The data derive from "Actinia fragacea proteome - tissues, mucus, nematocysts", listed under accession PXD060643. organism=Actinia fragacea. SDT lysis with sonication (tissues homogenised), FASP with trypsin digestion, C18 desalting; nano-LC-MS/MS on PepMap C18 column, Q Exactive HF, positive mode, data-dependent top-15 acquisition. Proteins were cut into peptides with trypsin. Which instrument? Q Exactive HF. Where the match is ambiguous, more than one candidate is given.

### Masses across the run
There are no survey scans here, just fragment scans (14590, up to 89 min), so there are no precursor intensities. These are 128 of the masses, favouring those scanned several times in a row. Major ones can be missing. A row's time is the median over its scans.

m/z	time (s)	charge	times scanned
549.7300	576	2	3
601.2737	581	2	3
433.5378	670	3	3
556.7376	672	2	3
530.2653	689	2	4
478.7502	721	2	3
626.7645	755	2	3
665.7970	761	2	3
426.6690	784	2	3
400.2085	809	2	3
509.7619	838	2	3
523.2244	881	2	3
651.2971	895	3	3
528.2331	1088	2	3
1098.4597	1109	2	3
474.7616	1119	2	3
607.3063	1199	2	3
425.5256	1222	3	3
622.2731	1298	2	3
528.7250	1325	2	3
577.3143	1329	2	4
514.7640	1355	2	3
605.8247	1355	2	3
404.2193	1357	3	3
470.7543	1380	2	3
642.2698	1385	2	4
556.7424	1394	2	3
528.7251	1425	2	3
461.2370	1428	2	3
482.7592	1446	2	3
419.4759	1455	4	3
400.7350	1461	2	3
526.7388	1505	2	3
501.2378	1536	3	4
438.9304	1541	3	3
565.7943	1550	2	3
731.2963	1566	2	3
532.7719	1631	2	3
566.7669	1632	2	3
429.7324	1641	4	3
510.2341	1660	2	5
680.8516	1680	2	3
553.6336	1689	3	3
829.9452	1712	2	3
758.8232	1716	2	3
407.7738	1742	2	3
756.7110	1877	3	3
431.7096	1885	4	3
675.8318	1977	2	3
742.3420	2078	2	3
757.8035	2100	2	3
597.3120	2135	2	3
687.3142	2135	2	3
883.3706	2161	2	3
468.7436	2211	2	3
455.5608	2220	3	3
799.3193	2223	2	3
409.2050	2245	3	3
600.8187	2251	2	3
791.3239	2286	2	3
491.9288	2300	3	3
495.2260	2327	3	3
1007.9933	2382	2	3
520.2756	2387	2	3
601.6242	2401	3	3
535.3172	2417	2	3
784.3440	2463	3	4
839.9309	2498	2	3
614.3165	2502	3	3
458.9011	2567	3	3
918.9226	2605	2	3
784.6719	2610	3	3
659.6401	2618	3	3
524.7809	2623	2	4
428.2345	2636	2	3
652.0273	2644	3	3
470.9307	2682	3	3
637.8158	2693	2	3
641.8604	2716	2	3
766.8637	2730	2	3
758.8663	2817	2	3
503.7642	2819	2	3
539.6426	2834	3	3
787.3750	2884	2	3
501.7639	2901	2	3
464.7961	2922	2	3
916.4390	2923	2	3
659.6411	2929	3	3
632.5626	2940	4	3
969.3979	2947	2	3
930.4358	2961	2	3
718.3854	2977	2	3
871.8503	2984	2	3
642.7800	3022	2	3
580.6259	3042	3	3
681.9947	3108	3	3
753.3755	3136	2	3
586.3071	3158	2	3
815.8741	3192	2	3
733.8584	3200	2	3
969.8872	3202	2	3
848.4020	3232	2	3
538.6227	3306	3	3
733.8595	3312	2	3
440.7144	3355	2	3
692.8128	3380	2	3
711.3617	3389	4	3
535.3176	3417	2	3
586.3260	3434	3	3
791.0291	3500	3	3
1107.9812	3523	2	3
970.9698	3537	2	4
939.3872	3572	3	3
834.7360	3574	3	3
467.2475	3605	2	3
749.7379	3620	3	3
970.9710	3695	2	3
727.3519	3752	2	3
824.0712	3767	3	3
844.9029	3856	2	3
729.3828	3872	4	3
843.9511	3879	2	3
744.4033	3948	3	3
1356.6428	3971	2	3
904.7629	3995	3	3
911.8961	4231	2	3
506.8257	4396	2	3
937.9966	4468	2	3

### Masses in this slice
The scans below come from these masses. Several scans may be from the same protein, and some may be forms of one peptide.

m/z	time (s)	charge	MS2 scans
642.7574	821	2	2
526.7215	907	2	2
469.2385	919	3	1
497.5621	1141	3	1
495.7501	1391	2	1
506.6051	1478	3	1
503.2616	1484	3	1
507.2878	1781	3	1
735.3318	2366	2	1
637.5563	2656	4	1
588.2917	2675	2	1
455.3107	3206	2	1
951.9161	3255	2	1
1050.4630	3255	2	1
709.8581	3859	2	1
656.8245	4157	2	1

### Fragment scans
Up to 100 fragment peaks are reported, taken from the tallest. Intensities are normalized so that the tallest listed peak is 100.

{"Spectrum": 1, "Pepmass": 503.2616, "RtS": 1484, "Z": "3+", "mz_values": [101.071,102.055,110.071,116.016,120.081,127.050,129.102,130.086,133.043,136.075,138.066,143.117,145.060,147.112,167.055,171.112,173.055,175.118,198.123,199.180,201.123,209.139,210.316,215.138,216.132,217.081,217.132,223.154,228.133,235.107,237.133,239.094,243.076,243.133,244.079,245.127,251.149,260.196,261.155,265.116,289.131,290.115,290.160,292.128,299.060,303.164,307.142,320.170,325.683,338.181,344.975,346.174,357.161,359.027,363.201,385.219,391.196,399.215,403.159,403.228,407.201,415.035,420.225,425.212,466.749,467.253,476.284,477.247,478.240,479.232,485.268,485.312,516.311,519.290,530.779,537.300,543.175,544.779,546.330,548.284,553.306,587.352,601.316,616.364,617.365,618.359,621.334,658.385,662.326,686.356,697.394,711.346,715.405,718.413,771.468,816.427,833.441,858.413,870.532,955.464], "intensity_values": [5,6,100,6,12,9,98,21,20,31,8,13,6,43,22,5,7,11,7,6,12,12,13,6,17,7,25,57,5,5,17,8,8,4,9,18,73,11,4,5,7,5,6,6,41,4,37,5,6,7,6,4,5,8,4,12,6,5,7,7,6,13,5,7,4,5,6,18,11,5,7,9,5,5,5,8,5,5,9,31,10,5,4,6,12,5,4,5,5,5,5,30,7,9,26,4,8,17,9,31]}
Fragment annotation:
147.112,y1
307.142,y2
420.225,y3
477.247,y4
548.284,y5
711.346,y6
858.413,y7
955.464,y8
478.240,y8++
251.149,b2
338.181,b3
425.212,b4
553.306,b5
325.683,b6++
399.215,b7++
544.779,b10++
601.316,b11++
129.102,y1-H2O
130.086,y1-NH3
289.131,y2-H2O
290.115,y2-NH3
320.170,b3-H2O
407.201,b4-H2O
223.154,a2
143.117,GL-CO internal
171.112,GL internal
198.123,SK-H2O internal
201.123,LS internal
216.132,SK internal
217.132,PF-CO internal
235.107,YA internal
245.127,PF internal
292.128,YAG internal
303.164,SSK internal
110.071,H immonium
120.081,F immonium
133.043,C(cam) immonium
136.075,Y immonium
Shortlist:
  HLSSKPFYAGLC(cam)K (very high)

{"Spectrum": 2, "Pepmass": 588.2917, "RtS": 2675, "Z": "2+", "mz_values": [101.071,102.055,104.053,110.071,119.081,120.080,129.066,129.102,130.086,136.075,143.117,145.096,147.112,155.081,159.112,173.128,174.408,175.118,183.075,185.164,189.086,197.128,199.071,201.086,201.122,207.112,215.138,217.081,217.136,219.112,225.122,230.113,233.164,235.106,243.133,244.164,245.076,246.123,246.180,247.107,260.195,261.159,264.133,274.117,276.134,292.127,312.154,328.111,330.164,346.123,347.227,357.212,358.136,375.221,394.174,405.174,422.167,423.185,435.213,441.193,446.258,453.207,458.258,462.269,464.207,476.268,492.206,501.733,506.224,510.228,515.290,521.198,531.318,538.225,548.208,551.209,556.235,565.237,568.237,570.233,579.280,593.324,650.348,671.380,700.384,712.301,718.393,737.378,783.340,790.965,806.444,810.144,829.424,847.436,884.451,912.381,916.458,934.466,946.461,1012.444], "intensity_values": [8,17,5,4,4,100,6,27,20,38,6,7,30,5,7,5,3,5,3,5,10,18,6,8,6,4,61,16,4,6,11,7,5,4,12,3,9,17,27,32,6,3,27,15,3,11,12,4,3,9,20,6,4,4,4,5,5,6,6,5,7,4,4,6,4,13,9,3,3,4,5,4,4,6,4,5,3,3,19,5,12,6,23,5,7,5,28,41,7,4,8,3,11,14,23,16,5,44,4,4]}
Fragment annotation:
147.112,y1
246.180,y2
375.221,y3
446.258,y4
593.324,y5
650.348,y6
737.378,y7
884.451,y8
292.127,b2
129.102,y1-H2O
130.086,y1-NH3
357.212,y3-H2O
274.117,b2-H2O
422.167,b3-NH3
565.237,b5-H2O
712.301,b6-H2O
783.340,b7-H2O
912.381,b8-H2O
1012.444,b9-NH3
101.071,a1
264.133,a2
579.280,p-H2O++
276.134,GFA internal
405.174,GFAE internal
102.055,E immonium
120.080,F immonium
136.075,Y immonium
Shortlist:
  QYFSGFAEVK (very high)

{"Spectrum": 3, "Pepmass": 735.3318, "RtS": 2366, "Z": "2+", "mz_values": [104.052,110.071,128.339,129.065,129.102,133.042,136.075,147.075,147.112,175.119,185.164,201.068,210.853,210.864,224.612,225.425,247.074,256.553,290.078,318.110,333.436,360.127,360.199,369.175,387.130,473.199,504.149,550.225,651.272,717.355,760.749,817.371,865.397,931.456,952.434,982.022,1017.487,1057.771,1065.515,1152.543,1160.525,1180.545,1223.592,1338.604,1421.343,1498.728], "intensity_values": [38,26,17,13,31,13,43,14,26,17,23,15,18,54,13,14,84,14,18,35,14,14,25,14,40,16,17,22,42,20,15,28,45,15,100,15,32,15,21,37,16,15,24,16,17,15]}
Fragment annotation:
147.112,y1
550.225,y4
651.272,y5
865.397,y7
952.434,y8
1065.515,y9
1152.543,y10
1223.592,y11
1338.604,y12
247.074,b2
318.110,b3
129.102,y1-H2O
387.130,b4-H2O
290.078,C(cam)E internal
104.052,M immonium
133.042,C(cam) immonium
Shortlist:
  MDASLSTLTNC(cam)EK (very high)

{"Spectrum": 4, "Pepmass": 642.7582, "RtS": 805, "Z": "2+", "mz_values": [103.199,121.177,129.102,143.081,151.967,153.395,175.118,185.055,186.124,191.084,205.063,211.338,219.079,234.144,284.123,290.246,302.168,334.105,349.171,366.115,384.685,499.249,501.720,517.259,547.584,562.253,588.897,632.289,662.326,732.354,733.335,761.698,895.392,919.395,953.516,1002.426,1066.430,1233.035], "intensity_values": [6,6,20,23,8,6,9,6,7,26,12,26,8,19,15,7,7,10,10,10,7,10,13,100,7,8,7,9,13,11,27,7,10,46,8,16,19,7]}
Fragment annotation:
234.144,y2
349.171,y3
517.259,y5
632.289,y6
733.335,y7
919.395,y9
1066.430,y10
219.079,b2
366.115,b3
129.102,y1-H2O
499.249,y5-H2O
191.084,a2
205.063,M(ox)G internal
284.123,DPA internal
334.105,M(ox)GE internal
Shortlist:
  SMM(ox)GETDPADSK (very high)

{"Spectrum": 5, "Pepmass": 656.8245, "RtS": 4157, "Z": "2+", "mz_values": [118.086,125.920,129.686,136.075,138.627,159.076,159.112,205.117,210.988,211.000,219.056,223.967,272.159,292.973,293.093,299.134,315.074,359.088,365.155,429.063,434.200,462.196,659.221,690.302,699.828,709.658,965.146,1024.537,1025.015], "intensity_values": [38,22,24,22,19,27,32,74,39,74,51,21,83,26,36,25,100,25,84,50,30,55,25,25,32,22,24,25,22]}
Fragment annotation:
118.086,y1
205.117,y2
159.076,b2
272.159,b3
299.134,PSN internal
462.196,PSNY internal
136.075,Y immonium
Shortlist:
  TGLFPSNYVESV (high)

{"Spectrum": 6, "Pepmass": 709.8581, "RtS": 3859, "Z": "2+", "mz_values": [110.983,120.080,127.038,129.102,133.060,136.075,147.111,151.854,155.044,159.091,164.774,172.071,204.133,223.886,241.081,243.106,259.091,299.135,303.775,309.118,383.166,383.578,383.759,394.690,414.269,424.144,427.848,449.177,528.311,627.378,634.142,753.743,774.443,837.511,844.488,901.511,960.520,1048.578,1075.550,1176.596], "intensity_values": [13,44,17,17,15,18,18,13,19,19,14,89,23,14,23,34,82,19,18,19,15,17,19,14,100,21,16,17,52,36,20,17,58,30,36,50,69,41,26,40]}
Fragment annotation: nothing assigned
Shortlist: none found

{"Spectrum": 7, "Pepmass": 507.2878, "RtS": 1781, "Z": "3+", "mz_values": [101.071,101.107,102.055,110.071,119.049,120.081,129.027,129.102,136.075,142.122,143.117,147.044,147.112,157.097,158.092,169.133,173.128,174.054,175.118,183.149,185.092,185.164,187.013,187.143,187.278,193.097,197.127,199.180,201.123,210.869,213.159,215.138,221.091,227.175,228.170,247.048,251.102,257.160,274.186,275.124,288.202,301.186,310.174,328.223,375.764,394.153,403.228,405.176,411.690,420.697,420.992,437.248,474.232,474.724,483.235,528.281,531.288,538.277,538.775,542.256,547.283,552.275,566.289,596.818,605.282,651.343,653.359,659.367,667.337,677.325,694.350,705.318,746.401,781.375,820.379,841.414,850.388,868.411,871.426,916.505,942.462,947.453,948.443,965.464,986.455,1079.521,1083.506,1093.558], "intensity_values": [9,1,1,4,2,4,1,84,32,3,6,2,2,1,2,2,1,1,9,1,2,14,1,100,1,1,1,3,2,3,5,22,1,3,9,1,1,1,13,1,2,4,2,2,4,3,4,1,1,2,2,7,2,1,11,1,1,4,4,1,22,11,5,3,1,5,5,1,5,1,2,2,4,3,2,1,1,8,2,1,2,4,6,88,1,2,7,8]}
Fragment annotation:
175.118,y1
274.186,y2
403.228,y3
566.289,y4
667.337,y5
781.375,y6
868.411,y7
965.464,y8
483.235,y8++
1093.558,y9
547.283,y9++
596.818,y10++
653.359,y11++
215.138,b2
328.223,b3
158.092,y1-NH3
257.160,y2-NH3
947.453,y8-H2O
948.443,y8-NH3
474.232,y8-H2O++
474.724,y8-NH3++
538.277,y9-H2O++
538.775,y9-NH3++
197.127,b2-H2O
187.143,a2
157.097,PS-CO internal
185.092,PS internal
185.164,IV-CO internal
199.180,LI-CO internal
213.159,IV internal
227.175,LI internal
228.170,VK internal
101.107,K immonium
102.055,E immonium
136.075,Y immonium
Shortlist:
  TLIVKPSNTYEVR (very high)

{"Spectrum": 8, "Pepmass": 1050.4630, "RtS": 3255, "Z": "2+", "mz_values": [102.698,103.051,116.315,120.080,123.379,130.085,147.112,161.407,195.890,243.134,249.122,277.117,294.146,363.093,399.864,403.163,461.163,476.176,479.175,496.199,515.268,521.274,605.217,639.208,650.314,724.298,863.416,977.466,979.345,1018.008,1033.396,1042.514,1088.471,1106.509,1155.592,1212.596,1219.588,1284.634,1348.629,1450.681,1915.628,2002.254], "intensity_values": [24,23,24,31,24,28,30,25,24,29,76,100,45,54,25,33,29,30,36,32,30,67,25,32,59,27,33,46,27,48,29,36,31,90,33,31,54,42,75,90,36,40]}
Fragment annotation:
147.112,y1
294.146,y2
521.274,y4
650.314,y5
863.416,y7
977.466,y8
1106.509,y9
1219.588,y10
1348.629,y11
277.117,b2
479.175,b4
639.208,b5
130.085,y1-NH3
1042.514,y9-CH4SO
1155.592,y10-CH4SO
1284.634,y11-CH4SO
461.163,b4-H2O
249.122,a2
243.134,IE internal
363.093,SDC(cam) internal
403.163,C(cam)IE internal
476.176,SDC(cam)I internal
120.080,F immonium
Shortlist:
  FESDC(cam)IELENNVENLM(ox)K (very high)

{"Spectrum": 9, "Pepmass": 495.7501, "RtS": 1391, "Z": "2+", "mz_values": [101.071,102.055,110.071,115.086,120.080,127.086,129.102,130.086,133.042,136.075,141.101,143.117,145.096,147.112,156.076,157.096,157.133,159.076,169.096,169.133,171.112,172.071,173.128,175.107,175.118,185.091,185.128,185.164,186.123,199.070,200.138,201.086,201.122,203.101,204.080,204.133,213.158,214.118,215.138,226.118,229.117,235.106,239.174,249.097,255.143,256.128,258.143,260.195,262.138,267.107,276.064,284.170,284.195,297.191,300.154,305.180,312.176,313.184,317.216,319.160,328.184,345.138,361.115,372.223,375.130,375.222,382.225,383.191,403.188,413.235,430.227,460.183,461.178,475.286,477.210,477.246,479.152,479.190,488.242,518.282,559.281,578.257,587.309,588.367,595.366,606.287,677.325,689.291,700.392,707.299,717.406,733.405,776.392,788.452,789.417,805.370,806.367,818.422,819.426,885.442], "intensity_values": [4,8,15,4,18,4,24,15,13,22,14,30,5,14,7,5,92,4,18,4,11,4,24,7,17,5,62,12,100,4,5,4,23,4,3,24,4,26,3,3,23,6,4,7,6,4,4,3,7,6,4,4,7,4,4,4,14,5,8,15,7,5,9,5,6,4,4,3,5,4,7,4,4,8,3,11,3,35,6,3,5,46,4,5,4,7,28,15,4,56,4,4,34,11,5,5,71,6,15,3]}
Fragment annotation:
147.112,y1
204.133,y2
319.160,y3
479.190,y4
578.257,y5
707.299,y6
806.367,y7
185.128,b2
284.195,b3
413.235,b4
129.102,y1-H2O
130.086,y1-NH3
186.123,y2-H2O
461.178,y4-H2O
689.291,y6-H2O
157.133,a2
328.184,VEV internal
375.130,VC(cam)D internal
102.055,E immonium
133.042,C(cam) immonium
Shortlist:
  ALVEVC(cam)DGK (very high)

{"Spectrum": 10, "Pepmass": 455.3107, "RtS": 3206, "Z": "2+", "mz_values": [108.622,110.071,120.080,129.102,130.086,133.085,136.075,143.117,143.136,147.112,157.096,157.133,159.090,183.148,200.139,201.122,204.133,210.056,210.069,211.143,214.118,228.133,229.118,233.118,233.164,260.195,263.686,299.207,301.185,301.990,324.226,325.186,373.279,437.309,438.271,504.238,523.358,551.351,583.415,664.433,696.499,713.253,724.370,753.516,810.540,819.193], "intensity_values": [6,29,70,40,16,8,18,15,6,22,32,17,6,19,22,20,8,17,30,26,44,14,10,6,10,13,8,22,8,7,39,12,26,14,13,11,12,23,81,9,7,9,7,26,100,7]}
Fragment annotation:
147.112,y1
260.195,y2
373.279,y3
583.415,y5
696.499,y6
753.516,y7
810.540,y8
157.096,b2
214.118,b3
130.086,y1-NH3
129.102,a2
183.148,LP-CO internal
211.143,LP internal
228.133,GGL internal
324.226,LPI internal
325.186,GGLP internal
437.309,LPIL internal
Shortlist:
  VGGLPILLK (very high)

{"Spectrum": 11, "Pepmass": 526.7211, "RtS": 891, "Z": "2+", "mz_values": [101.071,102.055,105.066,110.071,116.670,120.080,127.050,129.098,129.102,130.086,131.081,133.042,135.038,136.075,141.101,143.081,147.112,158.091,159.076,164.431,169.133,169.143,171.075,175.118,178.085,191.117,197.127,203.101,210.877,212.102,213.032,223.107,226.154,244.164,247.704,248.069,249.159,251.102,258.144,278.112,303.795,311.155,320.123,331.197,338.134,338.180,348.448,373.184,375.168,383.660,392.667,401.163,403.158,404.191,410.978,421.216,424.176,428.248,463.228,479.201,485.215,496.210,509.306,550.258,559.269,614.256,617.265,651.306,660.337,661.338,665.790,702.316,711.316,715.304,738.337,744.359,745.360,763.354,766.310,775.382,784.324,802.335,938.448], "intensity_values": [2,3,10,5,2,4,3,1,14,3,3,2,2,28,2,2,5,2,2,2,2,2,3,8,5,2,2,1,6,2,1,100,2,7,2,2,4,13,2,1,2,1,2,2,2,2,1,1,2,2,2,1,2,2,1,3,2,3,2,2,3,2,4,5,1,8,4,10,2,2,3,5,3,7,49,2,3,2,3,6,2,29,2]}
Fragment annotation:
175.118,y1
338.180,y2
485.215,y3
614.256,y4
715.304,y5
802.335,y6
251.102,b2
338.134,b3
158.091,y1-NH3
421.216,y3-CH4SO
550.258,y4-CH4SO
651.306,y5-CH4SO
738.337,y6-CH4SO
784.324,y6-H2O
392.667,y6-H2O++
320.123,b3-H2O
223.107,a2
102.055,E immonium
136.075,Y immonium
Shortlist:
  SYSTEM(ox)YR (very high)

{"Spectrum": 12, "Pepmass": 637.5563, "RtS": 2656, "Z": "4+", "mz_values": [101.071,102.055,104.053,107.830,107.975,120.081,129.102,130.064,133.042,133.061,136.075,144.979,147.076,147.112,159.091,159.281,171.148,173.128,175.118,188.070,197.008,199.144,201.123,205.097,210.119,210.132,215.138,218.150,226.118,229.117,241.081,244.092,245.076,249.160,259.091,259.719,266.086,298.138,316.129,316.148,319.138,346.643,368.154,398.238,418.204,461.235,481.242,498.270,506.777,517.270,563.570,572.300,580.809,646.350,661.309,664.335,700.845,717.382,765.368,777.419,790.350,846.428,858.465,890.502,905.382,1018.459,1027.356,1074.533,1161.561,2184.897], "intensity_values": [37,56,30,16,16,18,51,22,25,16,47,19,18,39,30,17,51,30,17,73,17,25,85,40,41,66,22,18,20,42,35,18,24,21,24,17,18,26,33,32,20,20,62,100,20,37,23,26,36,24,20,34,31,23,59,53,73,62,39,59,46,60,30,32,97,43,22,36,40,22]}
Fragment annotation:
147.112,y1
218.150,y2
461.235,y4
661.309,y6
790.350,y7
905.382,y8
1018.459,y9
506.777,b9++
572.300,b10++
700.845,b12++
765.368,b13++
129.102,y1-H2O
201.123,y2-NH3
498.270,b9-NH3++
101.071,Q immonium
102.055,E immonium
104.053,M immonium
Shortlist:
  RKLDGQVNTMQEELDEAENEAK (high)

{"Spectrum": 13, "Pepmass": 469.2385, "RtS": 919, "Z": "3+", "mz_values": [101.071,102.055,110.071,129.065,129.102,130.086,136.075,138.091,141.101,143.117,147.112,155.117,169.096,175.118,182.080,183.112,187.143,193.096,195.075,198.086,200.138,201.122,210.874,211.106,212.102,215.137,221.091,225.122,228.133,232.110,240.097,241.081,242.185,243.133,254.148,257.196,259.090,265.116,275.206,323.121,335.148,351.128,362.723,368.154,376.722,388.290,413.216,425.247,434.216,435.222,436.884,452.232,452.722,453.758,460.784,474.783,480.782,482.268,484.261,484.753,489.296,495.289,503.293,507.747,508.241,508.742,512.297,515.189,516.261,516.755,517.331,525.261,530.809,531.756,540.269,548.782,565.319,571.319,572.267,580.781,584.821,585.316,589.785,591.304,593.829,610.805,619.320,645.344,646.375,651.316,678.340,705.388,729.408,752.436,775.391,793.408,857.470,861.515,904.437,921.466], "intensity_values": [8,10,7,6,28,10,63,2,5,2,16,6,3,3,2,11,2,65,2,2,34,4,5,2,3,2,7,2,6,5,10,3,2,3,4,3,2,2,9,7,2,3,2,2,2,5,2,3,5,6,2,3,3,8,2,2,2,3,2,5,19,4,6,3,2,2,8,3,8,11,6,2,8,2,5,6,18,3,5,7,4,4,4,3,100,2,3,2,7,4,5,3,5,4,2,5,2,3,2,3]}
Fragment annotation:
147.112,y1
275.206,y2
388.290,y3
517.331,y4
646.375,y5
793.408,y6
921.466,y7
525.261,y8++
589.785,y9++
228.133,b2
129.102,y1-H2O
130.086,y1-NH3
257.196,y2-H2O
729.408,y6-CH4SO
775.391,y6-H2O
857.470,y7-CH4SO
904.437,y7-NH3
452.232,y7-H2O++
452.722,y7-NH3++
516.261,y8-H2O++
516.755,y8-NH3++
580.781,y9-H2O++
211.106,b2-NH3
200.138,a2
101.071,Q immonium
102.055,E immonium
Shortlist:
  NLEQQM(ox)EELKK (very high)

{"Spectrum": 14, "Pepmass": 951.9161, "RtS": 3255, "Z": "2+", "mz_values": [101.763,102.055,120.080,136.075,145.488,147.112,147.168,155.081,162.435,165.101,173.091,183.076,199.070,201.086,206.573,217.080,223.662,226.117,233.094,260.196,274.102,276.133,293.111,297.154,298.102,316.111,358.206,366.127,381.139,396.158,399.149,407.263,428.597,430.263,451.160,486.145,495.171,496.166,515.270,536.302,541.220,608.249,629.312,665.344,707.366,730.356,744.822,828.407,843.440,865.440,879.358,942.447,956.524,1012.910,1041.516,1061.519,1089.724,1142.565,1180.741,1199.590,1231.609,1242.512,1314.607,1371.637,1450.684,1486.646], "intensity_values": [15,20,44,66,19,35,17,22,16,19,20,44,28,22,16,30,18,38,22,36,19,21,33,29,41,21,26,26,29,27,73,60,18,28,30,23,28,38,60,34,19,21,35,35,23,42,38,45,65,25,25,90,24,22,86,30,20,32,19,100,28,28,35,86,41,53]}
Fragment annotation:
147.112,y1
260.196,y2
407.263,y3
536.302,y4
665.344,y5
828.407,y6
942.447,y7
1041.516,y8
1142.565,y9
1199.590,y10
1314.607,y11
1371.637,y12
1486.646,y13
201.086,b2
316.111,b3
183.076,b2-H2O
298.102,b3-H2O
399.149,b4-H2O
102.055,a1
173.091,a2
199.070,DT-H2O internal
217.080,DT internal
274.102,TDG internal
293.111,YE internal
120.080,F immonium
136.075,Y immonium
Shortlist:
  EADTDGDGTVNYEEFIK (very high)

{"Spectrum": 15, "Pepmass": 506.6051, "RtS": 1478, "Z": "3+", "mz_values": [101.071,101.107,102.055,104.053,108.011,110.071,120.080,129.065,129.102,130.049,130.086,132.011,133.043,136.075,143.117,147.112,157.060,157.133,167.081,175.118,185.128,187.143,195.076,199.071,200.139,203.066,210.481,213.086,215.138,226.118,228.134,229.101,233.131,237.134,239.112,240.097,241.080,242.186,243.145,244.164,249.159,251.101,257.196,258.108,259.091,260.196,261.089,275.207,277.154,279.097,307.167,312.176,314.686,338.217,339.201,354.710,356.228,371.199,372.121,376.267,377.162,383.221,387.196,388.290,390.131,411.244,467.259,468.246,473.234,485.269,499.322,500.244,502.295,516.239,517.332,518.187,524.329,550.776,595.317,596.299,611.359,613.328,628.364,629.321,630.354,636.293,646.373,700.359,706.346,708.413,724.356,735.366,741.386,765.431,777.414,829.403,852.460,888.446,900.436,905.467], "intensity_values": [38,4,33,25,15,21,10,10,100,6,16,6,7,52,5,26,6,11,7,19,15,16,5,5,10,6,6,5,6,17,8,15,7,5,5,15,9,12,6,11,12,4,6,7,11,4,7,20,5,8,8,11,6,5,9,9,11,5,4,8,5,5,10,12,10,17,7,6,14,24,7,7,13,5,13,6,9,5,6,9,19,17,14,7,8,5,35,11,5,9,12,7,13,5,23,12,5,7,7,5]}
Relative to scan 13, this peptide measures about 112.10 Da heavier. Recurring here: that scan's y1, y2, y3, y4 and y5.
Fragment annotation:
147.112,y1
275.207,y2
388.290,y3
517.332,y4
646.373,y5
777.414,y6
905.467,y7
243.145,b2
356.228,b3
485.269,b4
613.328,b5
307.167,b5++
741.386,b6
371.199,b6++
129.102,y1-H2O
130.086,y1-NH3
257.196,y2-H2O
499.322,y4-H2O
628.364,y5-H2O
314.686,y5-H2O++
888.446,y7-NH3
629.321,y10-H2O++
226.118,b2-NH3
338.217,b3-H2O
339.201,b3-NH3
467.259,b4-H2O
468.246,b4-NH3
595.317,b5-H2O
596.299,b5-NH3
724.356,b6-NH3
101.107,a1
372.121,MEE-H2O internal
390.131,MEE internal
518.187,QMEE internal
101.071,Q immonium
102.055,E immonium
104.053,M immonium
Shortlist:
  KNLEQQMEELKK (very high)

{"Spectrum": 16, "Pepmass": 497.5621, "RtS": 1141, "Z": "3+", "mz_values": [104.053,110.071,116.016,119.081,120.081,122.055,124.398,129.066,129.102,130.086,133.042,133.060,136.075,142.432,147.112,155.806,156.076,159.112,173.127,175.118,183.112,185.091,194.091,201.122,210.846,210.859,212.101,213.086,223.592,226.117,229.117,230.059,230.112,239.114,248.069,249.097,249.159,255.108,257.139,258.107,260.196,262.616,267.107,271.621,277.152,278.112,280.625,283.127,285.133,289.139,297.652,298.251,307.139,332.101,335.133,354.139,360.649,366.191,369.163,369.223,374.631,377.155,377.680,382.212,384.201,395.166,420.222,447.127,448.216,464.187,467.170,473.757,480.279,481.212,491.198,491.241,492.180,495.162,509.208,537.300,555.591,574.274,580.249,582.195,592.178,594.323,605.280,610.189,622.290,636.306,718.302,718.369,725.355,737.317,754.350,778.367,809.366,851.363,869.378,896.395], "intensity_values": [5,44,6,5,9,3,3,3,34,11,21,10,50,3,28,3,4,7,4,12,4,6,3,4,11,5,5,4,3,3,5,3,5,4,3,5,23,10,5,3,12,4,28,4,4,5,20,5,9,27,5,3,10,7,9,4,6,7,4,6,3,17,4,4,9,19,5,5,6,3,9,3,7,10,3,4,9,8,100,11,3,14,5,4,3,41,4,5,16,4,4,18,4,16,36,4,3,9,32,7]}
Fragment annotation:
147.112,y1
260.196,y2
480.279,y4
537.300,y5
594.323,y6
754.350,y7
377.680,y7++
869.378,y8
267.107,b2
395.166,b3
509.208,b4
255.108,b4++
622.290,b5
737.317,b6
369.163,b6++
129.102,y1-H2O
130.086,y1-NH3
851.363,y8-H2O
249.097,b2-H2O
377.155,b3-H2O
491.198,b4-H2O
492.180,b4-NH3
360.649,b6-NH3++
239.114,a2
481.212,a4
201.122,ID-CO internal
229.117,ID internal
230.112,EQ-CO internal
249.159,YI-CO internal
258.107,EQ internal
277.152,YI internal
278.112,GGY internal
332.101,C(cam)GGG internal
335.133,GGGY internal
110.071,H immonium
133.042,C(cam) immonium
136.075,Y immonium
Shortlist:
  HEQNIDC(cam)GGGYIK (very high)

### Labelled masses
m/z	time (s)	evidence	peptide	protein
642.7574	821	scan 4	SMM(ox)GETDPADSK	Nucleoside diphosphate kinase (A0A6P8I8H1)
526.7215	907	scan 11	SYSTEM(ox)YR	Myosin heavy chain, striated muscle-like isoform X1 (A0A6P8IE54)
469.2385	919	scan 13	NLEQQM(ox)EELKK	Myosin heavy chain, striated muscle-like isoform X1 (A0A6P8IE54)
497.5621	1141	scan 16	HEQNIDC(cam)GGGYIK	Calreticulin (A0A6P8J0L6)
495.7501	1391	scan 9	ALVEVC(cam)DGK	trans-L-3-hydroxyproline dehydratase (A0A6P8IFF2)
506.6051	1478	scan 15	KNLEQQMEELKK	Myosin heavy chain, striated muscle-like isoform X1 (A0A6P8IE54)
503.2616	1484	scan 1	HLSSKPFYAGLC(cam)K	Nucleoside diphosphate kinase (A0A6P8I8H1)
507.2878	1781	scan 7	TLIVKPSNTYEVR	Calreticulin (A0A6P8J0L6)
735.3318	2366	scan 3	MDASLSTLTNC(cam)EK	Dynein axonemal light chain 1 (A0A6P8I1M7)
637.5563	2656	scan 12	RKLDGQVNTMQEELDEAENEAK	Myosin heavy chain, striated muscle-like isoform X1 (A0A6P8IE54)
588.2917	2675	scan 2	QYFSGFAEVK	Heterogeneous nuclear ribonucleoproteins A2/B1-like (A0A6P8H0W0)
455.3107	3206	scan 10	VGGLPILLK	dihydroxy-acid dehydratase (A0A6P8IVZ7)
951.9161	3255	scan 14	EADTDGDGTVNYEEFIK	Calmodulin-like (A0A6P8IVY9)
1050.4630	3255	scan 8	FESDC(cam)IELENNVENLM(ox)K	Myosin heavy chain, striated muscle-like isoform X1 (A0A6P8IE54)
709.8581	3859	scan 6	unknown	-
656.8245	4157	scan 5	TGLFPSNYVESV	Endophilin-A3-like (A0A6P8HZC3)

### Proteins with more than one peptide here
- Scans 1 and 4: 2 peptides of Nucleoside diphosphate kinase (LOC116296968, A0A6P8I8H1, Actinia tenebrosa). These scans cover residues 55-67 and 90-101 of its 151 residues.
- Scans 7 and 16: 2 peptides of Calreticulin (LOC116307343, A0A6P8J0L6, Actinia tenebrosa). These scans cover residues 98-110 and 172-184 of its 439 residues.
- Scans 8, 11, 12, 13 and 15: 5 peptides of Myosin heavy chain, striated muscle-like isoform X1 (LOC116299520, A0A6P8IE54, Actinia tenebrosa). These scans cover residues 1296-1307, 1466-1473, 1608-1624 and 1718-1739 of its 1948 residues.